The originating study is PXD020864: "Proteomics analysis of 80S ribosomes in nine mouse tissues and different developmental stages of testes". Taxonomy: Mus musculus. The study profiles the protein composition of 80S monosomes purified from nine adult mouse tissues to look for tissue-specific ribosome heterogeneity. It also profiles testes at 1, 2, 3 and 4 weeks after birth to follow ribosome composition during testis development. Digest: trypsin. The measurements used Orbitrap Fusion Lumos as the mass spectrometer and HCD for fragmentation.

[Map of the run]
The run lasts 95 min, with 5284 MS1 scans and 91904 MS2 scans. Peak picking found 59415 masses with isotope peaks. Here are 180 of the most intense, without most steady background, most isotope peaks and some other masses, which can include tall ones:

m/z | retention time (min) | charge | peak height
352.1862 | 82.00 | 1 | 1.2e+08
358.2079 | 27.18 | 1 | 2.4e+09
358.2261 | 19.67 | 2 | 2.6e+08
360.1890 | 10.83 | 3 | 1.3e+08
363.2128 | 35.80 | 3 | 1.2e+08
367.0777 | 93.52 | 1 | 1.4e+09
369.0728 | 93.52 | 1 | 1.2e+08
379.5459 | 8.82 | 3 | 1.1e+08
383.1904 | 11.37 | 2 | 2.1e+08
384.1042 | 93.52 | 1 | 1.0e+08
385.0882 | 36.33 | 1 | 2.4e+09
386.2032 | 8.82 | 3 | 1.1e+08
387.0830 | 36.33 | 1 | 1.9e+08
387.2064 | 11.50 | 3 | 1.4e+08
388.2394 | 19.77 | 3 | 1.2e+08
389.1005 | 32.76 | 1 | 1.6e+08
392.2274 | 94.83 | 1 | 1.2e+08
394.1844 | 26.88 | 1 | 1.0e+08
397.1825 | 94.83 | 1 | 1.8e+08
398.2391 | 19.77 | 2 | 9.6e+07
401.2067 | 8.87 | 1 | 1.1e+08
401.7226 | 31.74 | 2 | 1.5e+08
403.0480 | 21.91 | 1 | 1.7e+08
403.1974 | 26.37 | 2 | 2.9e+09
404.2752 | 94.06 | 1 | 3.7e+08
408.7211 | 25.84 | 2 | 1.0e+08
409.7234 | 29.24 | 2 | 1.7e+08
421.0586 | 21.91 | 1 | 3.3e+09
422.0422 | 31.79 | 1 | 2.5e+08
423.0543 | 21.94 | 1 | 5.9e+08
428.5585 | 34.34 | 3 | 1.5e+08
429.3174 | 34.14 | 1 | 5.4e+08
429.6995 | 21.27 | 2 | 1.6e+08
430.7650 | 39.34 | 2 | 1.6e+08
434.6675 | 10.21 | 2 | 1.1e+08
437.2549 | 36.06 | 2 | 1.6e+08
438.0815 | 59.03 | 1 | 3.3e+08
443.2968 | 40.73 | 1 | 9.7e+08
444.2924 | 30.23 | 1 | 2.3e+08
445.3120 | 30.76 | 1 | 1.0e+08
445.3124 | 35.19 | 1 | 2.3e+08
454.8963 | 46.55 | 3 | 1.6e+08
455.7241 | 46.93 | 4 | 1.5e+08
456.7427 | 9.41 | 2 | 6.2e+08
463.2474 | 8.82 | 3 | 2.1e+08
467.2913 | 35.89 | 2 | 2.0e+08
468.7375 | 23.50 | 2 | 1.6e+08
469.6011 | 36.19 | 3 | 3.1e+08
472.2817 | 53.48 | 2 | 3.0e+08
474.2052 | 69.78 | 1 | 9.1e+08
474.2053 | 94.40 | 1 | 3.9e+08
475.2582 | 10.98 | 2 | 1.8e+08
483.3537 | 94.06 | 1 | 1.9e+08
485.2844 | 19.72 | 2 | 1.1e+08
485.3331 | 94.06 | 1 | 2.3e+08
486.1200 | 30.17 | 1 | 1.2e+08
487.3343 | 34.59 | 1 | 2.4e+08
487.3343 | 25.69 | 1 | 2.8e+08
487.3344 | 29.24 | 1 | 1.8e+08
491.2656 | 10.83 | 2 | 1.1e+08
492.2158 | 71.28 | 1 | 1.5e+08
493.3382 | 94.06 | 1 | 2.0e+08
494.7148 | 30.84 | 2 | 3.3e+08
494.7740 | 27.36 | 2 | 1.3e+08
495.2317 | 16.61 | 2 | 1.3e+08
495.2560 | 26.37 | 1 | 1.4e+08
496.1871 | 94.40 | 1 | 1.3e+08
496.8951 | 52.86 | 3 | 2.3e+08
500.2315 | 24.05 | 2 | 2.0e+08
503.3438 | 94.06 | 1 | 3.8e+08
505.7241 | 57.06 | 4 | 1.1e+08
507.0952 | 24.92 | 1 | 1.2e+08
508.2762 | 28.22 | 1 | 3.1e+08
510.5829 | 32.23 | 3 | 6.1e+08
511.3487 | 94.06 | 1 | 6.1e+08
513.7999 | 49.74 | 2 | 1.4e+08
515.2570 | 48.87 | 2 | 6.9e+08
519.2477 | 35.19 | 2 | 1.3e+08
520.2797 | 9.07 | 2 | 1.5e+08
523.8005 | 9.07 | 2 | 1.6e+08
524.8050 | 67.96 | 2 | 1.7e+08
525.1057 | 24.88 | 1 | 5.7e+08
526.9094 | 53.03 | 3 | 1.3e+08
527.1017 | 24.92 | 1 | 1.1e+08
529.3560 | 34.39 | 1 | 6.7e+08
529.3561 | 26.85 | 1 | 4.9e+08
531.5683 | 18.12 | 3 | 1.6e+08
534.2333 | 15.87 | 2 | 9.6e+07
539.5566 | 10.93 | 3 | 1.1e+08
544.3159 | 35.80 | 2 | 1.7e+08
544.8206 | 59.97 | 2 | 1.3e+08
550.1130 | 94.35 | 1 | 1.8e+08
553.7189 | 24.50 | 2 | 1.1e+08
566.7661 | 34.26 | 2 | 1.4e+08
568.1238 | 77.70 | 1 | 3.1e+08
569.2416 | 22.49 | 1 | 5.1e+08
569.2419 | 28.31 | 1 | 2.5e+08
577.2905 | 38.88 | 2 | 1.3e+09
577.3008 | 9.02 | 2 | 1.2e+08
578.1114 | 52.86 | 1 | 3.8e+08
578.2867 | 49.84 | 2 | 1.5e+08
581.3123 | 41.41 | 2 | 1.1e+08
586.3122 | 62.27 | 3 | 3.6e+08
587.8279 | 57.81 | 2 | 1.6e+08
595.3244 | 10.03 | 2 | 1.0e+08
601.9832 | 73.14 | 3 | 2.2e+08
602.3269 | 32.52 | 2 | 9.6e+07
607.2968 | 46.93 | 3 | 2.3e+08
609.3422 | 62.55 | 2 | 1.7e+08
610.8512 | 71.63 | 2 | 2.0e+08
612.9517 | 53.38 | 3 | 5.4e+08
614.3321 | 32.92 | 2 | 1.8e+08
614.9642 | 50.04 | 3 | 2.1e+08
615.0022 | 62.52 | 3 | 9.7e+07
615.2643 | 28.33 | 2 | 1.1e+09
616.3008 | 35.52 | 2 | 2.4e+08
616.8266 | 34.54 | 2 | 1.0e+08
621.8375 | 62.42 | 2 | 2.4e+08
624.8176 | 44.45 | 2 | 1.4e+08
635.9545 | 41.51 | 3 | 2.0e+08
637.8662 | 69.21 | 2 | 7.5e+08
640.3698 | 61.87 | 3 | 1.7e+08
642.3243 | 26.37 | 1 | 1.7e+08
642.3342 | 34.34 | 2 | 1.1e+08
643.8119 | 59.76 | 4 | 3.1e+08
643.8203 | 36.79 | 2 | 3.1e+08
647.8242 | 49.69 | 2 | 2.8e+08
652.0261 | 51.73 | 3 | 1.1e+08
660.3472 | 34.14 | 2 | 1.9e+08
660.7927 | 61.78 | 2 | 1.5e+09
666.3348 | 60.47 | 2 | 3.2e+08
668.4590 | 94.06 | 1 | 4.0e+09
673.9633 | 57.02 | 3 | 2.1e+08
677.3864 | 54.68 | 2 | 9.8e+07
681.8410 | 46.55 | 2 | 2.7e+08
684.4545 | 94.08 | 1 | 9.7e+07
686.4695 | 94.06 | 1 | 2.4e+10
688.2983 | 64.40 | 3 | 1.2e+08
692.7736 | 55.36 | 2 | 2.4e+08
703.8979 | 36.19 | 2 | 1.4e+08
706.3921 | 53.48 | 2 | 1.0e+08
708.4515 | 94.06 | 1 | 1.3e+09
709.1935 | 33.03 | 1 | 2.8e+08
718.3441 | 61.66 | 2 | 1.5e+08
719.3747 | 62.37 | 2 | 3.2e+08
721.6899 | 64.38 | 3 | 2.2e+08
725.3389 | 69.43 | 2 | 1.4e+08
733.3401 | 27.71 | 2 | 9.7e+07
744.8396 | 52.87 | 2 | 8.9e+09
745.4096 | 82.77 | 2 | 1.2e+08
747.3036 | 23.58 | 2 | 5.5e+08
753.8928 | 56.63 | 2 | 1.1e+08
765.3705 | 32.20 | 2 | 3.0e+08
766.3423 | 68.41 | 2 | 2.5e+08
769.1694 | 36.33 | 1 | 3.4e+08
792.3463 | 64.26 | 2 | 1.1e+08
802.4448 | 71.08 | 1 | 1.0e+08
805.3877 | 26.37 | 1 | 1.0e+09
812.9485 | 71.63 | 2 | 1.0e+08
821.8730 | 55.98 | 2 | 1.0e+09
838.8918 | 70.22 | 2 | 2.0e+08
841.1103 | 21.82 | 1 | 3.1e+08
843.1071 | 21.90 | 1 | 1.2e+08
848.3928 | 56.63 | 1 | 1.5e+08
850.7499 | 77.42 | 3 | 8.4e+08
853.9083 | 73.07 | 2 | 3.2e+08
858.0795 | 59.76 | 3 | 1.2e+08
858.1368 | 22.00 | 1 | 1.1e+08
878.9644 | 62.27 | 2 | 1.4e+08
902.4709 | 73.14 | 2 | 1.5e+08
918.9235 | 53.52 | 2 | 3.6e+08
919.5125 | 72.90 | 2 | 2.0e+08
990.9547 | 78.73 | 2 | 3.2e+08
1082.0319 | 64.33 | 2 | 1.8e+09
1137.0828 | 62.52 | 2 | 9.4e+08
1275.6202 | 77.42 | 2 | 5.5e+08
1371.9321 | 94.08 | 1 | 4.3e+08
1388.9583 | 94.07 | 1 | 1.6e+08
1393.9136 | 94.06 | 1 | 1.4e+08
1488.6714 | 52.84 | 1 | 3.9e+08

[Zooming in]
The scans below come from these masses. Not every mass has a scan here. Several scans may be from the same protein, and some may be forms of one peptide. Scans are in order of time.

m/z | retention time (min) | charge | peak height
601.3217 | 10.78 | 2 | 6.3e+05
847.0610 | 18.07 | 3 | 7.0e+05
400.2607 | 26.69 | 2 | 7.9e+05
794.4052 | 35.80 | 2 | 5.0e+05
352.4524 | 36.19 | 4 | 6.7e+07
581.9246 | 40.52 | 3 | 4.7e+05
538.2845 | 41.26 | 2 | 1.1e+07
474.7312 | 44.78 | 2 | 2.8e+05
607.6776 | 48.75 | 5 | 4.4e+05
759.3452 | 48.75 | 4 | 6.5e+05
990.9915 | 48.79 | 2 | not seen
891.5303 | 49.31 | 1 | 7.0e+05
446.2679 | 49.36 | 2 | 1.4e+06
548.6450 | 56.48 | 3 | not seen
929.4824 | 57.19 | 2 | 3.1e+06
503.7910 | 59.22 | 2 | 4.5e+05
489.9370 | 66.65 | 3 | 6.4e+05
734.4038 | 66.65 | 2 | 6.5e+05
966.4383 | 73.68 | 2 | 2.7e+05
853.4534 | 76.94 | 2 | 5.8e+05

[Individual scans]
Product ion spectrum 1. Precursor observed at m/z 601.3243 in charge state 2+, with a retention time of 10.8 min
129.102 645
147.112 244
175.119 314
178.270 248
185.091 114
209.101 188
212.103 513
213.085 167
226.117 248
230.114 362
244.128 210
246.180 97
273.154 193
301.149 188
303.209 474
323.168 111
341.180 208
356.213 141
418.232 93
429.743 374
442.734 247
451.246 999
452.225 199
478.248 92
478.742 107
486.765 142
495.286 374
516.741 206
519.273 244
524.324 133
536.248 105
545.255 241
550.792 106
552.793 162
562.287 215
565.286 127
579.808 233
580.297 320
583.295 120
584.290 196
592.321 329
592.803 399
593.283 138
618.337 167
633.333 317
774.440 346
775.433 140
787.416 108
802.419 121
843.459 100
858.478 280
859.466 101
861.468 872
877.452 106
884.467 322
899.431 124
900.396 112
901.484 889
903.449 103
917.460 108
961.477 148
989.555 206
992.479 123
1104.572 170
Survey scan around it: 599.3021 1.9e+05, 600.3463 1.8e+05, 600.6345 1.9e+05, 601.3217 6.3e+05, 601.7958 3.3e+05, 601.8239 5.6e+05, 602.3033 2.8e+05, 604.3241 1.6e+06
Top candidate: PDKSGVVTDGVK [99%]
Fragment matches:
861.468  y9
129.102  y1-18
592.803  prec-17^2
495.286  y10^2
774.440  y8
592.321  prec-18^2
226.117  SGV-18 internal
147.112  y1
519.273  y5
244.128  SGV internal
341.180  b3
989.555  y10
584.290  b6
273.154  KSG internal
1104.572  y11
213.085  b2
618.337  y6
552.793  y11^2
486.765  y10-17^2
899.431  b9
185.091  a2
323.168  b3-18
478.742  b10^2
843.459  y9-18
246.180  y2
418.232  y4

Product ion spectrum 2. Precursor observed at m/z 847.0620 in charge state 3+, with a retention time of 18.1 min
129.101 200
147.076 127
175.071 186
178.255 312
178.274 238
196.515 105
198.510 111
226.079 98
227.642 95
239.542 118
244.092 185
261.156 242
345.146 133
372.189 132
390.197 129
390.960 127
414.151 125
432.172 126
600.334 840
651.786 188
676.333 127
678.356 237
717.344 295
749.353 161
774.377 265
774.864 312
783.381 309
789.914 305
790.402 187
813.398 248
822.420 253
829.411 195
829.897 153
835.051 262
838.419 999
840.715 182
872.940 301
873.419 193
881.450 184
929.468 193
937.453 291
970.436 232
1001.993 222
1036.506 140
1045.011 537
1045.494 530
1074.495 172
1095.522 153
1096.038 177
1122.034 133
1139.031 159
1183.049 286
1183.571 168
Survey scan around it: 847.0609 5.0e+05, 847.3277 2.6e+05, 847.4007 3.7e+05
Top candidate: unidentified

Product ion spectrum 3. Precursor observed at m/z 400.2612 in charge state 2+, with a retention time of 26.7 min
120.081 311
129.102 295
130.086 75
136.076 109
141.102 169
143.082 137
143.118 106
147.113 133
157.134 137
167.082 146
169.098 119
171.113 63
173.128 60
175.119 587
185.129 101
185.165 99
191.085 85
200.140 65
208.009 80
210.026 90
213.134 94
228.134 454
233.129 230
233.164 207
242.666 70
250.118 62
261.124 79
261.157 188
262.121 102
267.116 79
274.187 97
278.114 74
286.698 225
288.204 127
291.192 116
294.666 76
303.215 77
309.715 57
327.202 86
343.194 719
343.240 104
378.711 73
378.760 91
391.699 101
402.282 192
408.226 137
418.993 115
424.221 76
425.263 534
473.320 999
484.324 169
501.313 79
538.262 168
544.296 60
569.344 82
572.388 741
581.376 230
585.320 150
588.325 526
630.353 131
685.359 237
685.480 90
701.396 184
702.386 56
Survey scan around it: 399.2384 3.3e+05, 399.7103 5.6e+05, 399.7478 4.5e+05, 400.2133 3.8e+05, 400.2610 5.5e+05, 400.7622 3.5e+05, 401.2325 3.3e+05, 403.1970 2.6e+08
Top candidate: (+43.01)-ALVAVKR [85%]
Fragment matches:
473.320  y4
572.388  y5
175.119  y1
228.134  b2
286.698  y5^2
402.282  y3
343.240  y6^2
327.202  b3
303.215  y2
200.140  a2

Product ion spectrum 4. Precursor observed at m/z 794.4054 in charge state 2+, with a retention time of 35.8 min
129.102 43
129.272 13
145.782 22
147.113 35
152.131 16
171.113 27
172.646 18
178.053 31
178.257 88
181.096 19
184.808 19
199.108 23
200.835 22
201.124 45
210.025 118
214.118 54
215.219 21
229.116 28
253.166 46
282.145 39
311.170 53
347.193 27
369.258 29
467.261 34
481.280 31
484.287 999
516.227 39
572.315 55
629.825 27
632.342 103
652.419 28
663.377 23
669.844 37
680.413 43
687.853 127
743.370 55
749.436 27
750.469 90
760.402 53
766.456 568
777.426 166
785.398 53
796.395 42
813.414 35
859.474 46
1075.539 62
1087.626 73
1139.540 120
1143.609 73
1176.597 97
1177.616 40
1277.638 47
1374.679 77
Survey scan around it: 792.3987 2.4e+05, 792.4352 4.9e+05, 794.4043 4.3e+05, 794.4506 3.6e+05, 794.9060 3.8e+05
Top candidate: VNPTTSEVQPTMGVK [99%]
Fragment matches:
687.853  y13^2
632.342  y6
1176.597  y11
1374.679  y13
1075.539  y10
743.370  y7-17
214.118  b2
311.170  b3
785.398  prec-18^2
760.402  y7
1277.638  y12
859.474  y8
129.102  y1-18
516.227  PTTSE internal
147.113  y1

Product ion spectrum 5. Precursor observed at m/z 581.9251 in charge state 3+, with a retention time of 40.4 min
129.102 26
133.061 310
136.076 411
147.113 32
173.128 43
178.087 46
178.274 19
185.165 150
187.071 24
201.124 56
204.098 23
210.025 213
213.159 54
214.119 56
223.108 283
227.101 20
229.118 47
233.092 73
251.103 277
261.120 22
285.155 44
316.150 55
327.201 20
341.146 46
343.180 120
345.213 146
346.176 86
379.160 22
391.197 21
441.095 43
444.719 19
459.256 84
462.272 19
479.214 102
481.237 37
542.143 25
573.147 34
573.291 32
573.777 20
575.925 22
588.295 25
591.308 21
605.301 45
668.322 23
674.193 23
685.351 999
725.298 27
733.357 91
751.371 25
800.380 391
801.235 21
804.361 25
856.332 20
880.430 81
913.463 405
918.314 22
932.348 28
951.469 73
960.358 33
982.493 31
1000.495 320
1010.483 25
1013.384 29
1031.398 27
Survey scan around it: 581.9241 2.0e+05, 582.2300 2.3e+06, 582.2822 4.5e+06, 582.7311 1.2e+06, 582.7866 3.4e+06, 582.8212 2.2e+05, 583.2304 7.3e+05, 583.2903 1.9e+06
Top candidate: HSVGELQHMMAEC(+57.02)SK [90%]
Fragment matches:
733.357  b7-18
605.301  b6-18
147.113  y1
725.298  y6
129.102  y1-18
751.371  b7
575.925  prec-18^3
856.332  y7
444.719  b8^2
Probable co-eluting peptide: YSLDPENPTK, charge 2, m/z 582.28; its peaks: b2 251.103, y3 345.213, y4 459.256, b4 479.214, y5 588.295, y6 685.351, y7 800.380, y8 913.463, y9 1000.495

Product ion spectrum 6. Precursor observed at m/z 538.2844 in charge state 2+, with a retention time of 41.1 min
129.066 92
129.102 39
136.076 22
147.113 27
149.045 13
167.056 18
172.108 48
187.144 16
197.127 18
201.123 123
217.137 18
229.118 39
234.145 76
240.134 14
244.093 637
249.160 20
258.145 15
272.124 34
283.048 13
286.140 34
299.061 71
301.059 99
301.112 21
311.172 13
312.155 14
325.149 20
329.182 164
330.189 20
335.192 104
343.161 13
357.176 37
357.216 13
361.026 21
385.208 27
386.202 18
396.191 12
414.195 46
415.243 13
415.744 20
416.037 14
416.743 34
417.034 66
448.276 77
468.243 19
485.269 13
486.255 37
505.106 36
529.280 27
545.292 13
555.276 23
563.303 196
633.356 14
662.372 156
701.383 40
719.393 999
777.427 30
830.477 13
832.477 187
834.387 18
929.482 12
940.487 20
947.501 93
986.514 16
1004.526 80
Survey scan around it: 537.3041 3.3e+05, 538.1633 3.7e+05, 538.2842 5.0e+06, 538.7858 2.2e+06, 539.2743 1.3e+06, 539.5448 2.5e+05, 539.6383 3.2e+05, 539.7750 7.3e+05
Top candidate: AGDLGVDLTSK [99%]
Fragment matches:
719.393  y7
244.093  b3
563.303  y5
832.477  y8
329.182  a4
662.372  y6
201.123  DL-28 internal
335.192  y3
947.501  y9
129.066  b2
1004.526  y10
448.276  y4
234.145  y2
414.195  b5
701.383  y7-18
129.102  y1-18
229.118  DL internal
357.176  b4
286.140  GDL internal
416.743  y8^2
272.124  GVD internal
385.208  DLGV internal
529.280  prec-18^2
147.113  y1
386.202  a5
986.514  y10-18
343.161  GDLG internal
545.292  y5-18
396.191  b5-18

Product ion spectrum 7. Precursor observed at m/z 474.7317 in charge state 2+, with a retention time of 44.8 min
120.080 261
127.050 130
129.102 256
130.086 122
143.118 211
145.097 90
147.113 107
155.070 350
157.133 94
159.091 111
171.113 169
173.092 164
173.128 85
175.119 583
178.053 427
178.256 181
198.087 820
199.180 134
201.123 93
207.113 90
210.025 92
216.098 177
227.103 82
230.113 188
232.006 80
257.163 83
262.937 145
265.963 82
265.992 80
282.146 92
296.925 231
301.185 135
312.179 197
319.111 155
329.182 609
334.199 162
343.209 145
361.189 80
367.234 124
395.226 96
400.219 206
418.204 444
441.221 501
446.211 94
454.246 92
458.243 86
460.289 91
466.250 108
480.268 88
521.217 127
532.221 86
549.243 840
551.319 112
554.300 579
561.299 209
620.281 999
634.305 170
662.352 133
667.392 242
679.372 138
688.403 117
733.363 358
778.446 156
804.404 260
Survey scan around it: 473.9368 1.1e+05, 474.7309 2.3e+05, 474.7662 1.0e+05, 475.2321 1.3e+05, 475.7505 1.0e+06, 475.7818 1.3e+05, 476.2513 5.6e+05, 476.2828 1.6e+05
Top candidate: (+43.01)-TALAMGADR [90%]
Fragment matches:
620.281  y6
549.243  y5
198.087  b2-18
329.182  b3
175.119  y1
418.204  y4
733.363  y7
804.404  y8
400.219  b4
216.098  b2
301.185  a3
532.221  y5-17

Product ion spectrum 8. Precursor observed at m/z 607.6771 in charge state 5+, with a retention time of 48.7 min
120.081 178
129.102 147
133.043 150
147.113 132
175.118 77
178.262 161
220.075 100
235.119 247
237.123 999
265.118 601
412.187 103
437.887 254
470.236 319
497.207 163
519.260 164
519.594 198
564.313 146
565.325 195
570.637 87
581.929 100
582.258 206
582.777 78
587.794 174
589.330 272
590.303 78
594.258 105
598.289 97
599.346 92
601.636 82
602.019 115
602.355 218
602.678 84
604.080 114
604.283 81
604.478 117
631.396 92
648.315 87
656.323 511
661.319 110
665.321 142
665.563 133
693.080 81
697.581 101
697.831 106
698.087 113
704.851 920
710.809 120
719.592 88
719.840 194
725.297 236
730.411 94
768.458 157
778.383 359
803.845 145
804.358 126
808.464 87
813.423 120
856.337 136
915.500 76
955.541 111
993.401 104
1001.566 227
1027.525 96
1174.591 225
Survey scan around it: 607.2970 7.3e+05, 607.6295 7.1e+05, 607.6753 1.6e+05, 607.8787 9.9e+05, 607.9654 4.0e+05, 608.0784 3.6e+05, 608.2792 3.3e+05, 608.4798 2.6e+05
Against scan 5, the neutral mass is about 1290.60 Da heavier. The peaks in common include scan 5's y1, y6 and y7.
Top candidate: C(+57.02)SEAFVREPSKHSVGELQHMMAEC(+57.02)SK [90%]
Fragment matches:
725.297  y6
582.258  b10^2
120.081  imm. F
497.207  y8^2
133.043  a1
129.102  y1-18
803.845  y14^2
856.337  y7
147.113  y1
710.809  y12^2
604.478  prec-17^5+i
604.080  prec-18^5
594.258  y5
993.401  y8
412.187  y10^3
581.929  y15^3
220.075  a2
604.283  prec-17^5
Probable co-eluting peptide: TYFPHFDVSHGSAQVK, charge 3, m/z 607.30; its peaks: b2 265.118, y6 589.330, y8 813.423, y10 1027.525, y11 1174.591

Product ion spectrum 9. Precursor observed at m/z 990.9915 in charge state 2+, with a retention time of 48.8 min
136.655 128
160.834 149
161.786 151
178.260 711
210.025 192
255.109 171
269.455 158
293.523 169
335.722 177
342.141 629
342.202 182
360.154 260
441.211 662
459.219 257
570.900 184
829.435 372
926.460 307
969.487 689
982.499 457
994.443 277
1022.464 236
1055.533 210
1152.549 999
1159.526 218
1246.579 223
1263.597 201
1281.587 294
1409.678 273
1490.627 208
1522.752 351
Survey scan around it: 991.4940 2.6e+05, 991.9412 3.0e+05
Top candidate: (+43.01)-TQSVLKEPEPTDTTTYK [40%]
Fragment matches:
1152.549  y10
441.211  b4-18
342.141  b3-18
829.435  b7
1522.752  y13
926.460  y8
1281.587  y11
1409.678  y12
360.154  b3
459.219  b4
1055.533  b9
1263.597  y11-18
255.109  b2-18

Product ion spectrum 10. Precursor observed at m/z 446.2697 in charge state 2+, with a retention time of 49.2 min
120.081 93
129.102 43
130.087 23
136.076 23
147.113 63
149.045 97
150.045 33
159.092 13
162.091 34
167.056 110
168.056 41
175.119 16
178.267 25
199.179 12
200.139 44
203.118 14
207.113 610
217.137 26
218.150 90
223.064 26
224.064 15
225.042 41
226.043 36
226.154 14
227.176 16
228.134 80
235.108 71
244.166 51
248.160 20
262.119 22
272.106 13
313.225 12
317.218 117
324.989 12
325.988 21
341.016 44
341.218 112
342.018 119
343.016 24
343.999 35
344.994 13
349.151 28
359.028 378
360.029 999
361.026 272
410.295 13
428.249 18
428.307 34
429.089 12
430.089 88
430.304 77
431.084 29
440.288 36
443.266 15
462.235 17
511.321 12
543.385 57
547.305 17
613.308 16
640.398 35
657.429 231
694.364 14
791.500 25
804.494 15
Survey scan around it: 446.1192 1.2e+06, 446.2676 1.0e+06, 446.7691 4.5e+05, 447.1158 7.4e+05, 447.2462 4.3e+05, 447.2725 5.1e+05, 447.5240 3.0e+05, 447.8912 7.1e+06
Top candidate: SFNLIVAK [99%]
Fragment matches:
207.113  a2
657.429  y6
317.218  y3
341.218  NLI internal
120.081  imm. F
218.150  y2
430.304  y4
235.108  b2
147.113  y1
543.385  y5
200.139  y2-18
129.102  y1-18
440.288  NLIV internal
640.398  y6-17
349.151  b3
130.087  y1-17
462.235  b4
804.494  y7

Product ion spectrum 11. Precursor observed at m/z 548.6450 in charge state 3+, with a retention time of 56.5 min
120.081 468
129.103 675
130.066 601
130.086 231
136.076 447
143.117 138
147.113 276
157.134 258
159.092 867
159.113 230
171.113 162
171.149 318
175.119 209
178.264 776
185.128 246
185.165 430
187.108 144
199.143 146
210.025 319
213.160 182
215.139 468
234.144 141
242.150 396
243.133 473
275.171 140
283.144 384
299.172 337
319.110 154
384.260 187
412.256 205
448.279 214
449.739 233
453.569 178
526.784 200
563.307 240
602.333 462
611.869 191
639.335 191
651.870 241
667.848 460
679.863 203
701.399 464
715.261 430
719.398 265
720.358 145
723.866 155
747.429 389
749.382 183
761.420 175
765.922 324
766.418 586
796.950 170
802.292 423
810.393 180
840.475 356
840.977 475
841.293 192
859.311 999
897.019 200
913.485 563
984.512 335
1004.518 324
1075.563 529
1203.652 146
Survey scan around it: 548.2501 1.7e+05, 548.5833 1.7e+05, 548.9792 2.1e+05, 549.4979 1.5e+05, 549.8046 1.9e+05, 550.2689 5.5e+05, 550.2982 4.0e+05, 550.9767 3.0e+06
Against scan 6, this peptide measures about 568.36 Da heavier. The peaks in common include scan 6's y1, y2, y4, y5, y7 and y10.
Top candidate: IEVVKAGDLGVDLTSK [99%]
Fragment matches:
159.092  y3-18^2
129.103  y1-18
766.418  y15^2+i
1075.563  y11
243.133  b2
215.139  a2
701.399  y14^2
602.333  y12^2
1004.518  y10
765.922  y15^2
147.113  y1
719.398  y7
651.870  y13^2
563.307  y5
130.086  y1-17
448.279  y4
1203.652  y12
234.144  y2

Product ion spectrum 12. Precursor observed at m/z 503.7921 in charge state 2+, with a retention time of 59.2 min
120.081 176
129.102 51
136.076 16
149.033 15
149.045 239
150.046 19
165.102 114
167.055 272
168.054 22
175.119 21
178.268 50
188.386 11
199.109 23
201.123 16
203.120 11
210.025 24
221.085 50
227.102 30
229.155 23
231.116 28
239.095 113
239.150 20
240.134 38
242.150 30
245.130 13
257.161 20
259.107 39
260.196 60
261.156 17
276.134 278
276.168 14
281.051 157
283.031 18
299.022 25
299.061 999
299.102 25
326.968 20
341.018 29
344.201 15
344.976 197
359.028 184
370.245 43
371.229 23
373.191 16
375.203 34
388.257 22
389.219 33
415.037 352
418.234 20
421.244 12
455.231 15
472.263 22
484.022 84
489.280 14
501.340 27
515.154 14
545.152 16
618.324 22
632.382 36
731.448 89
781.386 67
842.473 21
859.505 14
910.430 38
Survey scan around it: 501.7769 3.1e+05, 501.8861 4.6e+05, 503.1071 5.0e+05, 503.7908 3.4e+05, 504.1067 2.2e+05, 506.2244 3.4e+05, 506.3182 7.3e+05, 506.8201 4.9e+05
Top candidate: FQVMIQKL [99%]
Fragment matches:
276.134  b2
120.081  imm. F
731.448  y6
260.196  y2
370.245  y3-18
259.107  b2-17
632.382  y5
375.203  b3
501.340  y4
371.229  y3-17
388.257  y3
842.473  y7-17
859.505  y7

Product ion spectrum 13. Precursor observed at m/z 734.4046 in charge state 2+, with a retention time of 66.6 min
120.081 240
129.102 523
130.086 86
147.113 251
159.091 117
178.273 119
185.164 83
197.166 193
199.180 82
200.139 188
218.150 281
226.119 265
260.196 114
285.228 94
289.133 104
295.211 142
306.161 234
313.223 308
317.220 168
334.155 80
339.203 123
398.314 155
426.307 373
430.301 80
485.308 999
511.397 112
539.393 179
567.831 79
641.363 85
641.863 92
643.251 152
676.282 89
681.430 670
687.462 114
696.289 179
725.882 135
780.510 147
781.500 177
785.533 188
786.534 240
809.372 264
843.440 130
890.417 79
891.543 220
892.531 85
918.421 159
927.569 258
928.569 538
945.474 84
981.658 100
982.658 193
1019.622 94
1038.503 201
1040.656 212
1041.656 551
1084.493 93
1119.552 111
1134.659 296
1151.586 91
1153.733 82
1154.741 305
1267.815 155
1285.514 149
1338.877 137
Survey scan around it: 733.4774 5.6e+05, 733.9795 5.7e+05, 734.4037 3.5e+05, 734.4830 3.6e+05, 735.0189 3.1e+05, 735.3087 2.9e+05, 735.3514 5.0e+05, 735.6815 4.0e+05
Relative to scan 10, the neutral mass is about 576.27 Da heavier. Recurring here: scan 10's y1, y2, y3 and y4. Moved by the same mass: that scan's b4 to 1038.503 (b8 here).
Top candidate: WFDKSFNLIVAK [99%]
Fragment matches:
129.102  y1-18
1134.659  y10
218.150  y2
147.113  y1
120.081  imm. F
306.161  a2
1038.503  b8
317.220  y3
725.882  prec-17^2
159.091  imm. W
1019.622  y9
641.863  y11^2+i
1151.586  b9
130.086  y1-17
641.363  y11^2
334.155  b2
430.301  y4
567.831  y10^2
Probable co-eluting peptide: KAIIIFVPVPQLK, charge 2, m/z 733.48; its peaks: b2 200.139, y2 260.196, b3 313.223, b4 426.307, y4 485.308, b5 539.393, y6 681.430, b7 785.533, y8 927.569, y9 1040.656, y10 1153.733

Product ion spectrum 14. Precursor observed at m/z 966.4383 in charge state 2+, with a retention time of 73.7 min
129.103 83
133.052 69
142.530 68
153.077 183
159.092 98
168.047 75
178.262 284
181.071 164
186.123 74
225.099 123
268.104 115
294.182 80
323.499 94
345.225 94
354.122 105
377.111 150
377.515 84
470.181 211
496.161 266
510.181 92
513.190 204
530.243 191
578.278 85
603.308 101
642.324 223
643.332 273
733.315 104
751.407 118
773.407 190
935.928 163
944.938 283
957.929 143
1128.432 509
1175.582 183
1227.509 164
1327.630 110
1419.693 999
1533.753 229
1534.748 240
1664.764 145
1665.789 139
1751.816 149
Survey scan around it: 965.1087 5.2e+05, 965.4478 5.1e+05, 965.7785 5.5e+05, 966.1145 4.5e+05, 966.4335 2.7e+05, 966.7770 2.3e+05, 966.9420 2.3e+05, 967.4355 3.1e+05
Top candidate: (+43.01)-HSMNPFC(+57.02)EIAVEEAVR [85%]
Fragment matches:
1419.693  y12
496.161  b4-17
1534.748  y13+i
1533.753  y13
513.190  b4
773.407  y7
153.077  a1
1175.582  y10
181.071  b1
1751.816  y15
1664.764  y14
957.929  prec-17^2
268.104  b2
603.308  y5
345.225  y3

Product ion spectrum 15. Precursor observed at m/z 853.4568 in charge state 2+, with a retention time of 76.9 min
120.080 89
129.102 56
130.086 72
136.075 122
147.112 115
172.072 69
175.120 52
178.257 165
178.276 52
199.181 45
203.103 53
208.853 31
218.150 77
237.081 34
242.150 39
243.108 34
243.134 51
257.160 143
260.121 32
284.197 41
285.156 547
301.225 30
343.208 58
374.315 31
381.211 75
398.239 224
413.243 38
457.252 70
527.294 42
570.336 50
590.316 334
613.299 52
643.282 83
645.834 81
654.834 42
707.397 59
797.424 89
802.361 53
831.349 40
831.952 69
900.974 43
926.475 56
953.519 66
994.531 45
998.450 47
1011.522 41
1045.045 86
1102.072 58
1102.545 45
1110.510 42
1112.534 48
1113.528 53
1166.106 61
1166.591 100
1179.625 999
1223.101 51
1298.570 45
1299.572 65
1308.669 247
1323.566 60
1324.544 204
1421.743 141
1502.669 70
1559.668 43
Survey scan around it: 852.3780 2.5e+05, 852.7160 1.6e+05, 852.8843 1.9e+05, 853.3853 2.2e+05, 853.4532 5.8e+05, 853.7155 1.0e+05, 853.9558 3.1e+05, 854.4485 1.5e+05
Top candidate: (+43.01)-AGLLEPEVFHLNPAR [85%]
Fragment matches:
1179.625  y10
285.156  b3
590.316  y10^2
1308.669  y11
398.239  b4
257.160  a3
1421.743  y12
120.080  imm. F
645.834  y11-18^2
457.252  y4
172.072  b2
707.397  y6
343.208  y3
175.120  y1
243.134  LE internal
570.336  y5
654.834  y11^2
284.197  GLL internal

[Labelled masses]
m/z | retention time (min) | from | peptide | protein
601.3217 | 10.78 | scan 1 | PDKSGVVTDGVK | Etfb
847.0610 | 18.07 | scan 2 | unknown | -
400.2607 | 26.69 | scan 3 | (+43.01)-ALVAVKR | Etfb
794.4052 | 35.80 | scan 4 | VNPTTSEVQPTMGVK | Ucp1
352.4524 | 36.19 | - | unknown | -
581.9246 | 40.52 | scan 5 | HSVGELQHMMAEC(+57.02)SK | Cpt2
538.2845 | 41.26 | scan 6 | AGDLGVDLTSK | Etfb
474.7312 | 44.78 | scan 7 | (+43.01)-TALAMGADR | Etfb
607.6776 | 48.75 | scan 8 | C(+57.02)SEAFVREPSKHSVGELQHMMAEC(+57.02)SK | Cpt2
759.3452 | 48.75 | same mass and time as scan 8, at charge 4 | C(+57.02)SEAFVREPSKHSVGELQHMMAEC(+57.02)SK | Cpt2
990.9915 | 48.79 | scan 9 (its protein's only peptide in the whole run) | (+43.01)-TQSVLKEPEPTDTTTYK (only a guess) | Ndufv3, if the peptide is right (rests on one peptide)
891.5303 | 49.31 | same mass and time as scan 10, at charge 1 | SFNLIVAK | Cpt2
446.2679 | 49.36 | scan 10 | SFNLIVAK | Cpt2
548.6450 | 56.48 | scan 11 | IEVVKAGDLGVDLTSK | Etfb
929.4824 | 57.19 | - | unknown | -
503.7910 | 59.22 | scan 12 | FQVMIQKL | Trappc6b
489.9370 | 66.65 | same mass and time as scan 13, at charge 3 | WFDKSFNLIVAK | Cpt2
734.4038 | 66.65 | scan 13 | WFDKSFNLIVAK | Cpt2
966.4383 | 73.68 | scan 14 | (+43.01)-HSMNPFC(+57.02)EIAVEEAVR | Etfb
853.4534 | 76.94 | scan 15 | (+43.01)-AGLLEPEVFHLNPAR | Cpt2

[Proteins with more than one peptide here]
- Scans 1, 3, 6, 7, 11 and 14: 6 peptides of Electron transfer flavoprotein subunit beta (Etfb, Q9DCW4). These scans cover residues 6-12, 24-51, 77-85 and 206-221 of its 255 residues.
- Scans 5, 8, 10, 13 and 15: 5 peptides of Carnitine O-palmitoyltransferase 2, mitochondrial (Cpt2, P52825). These scans cover residues 168-182, 351-362 and 512-537 of its 658 residues.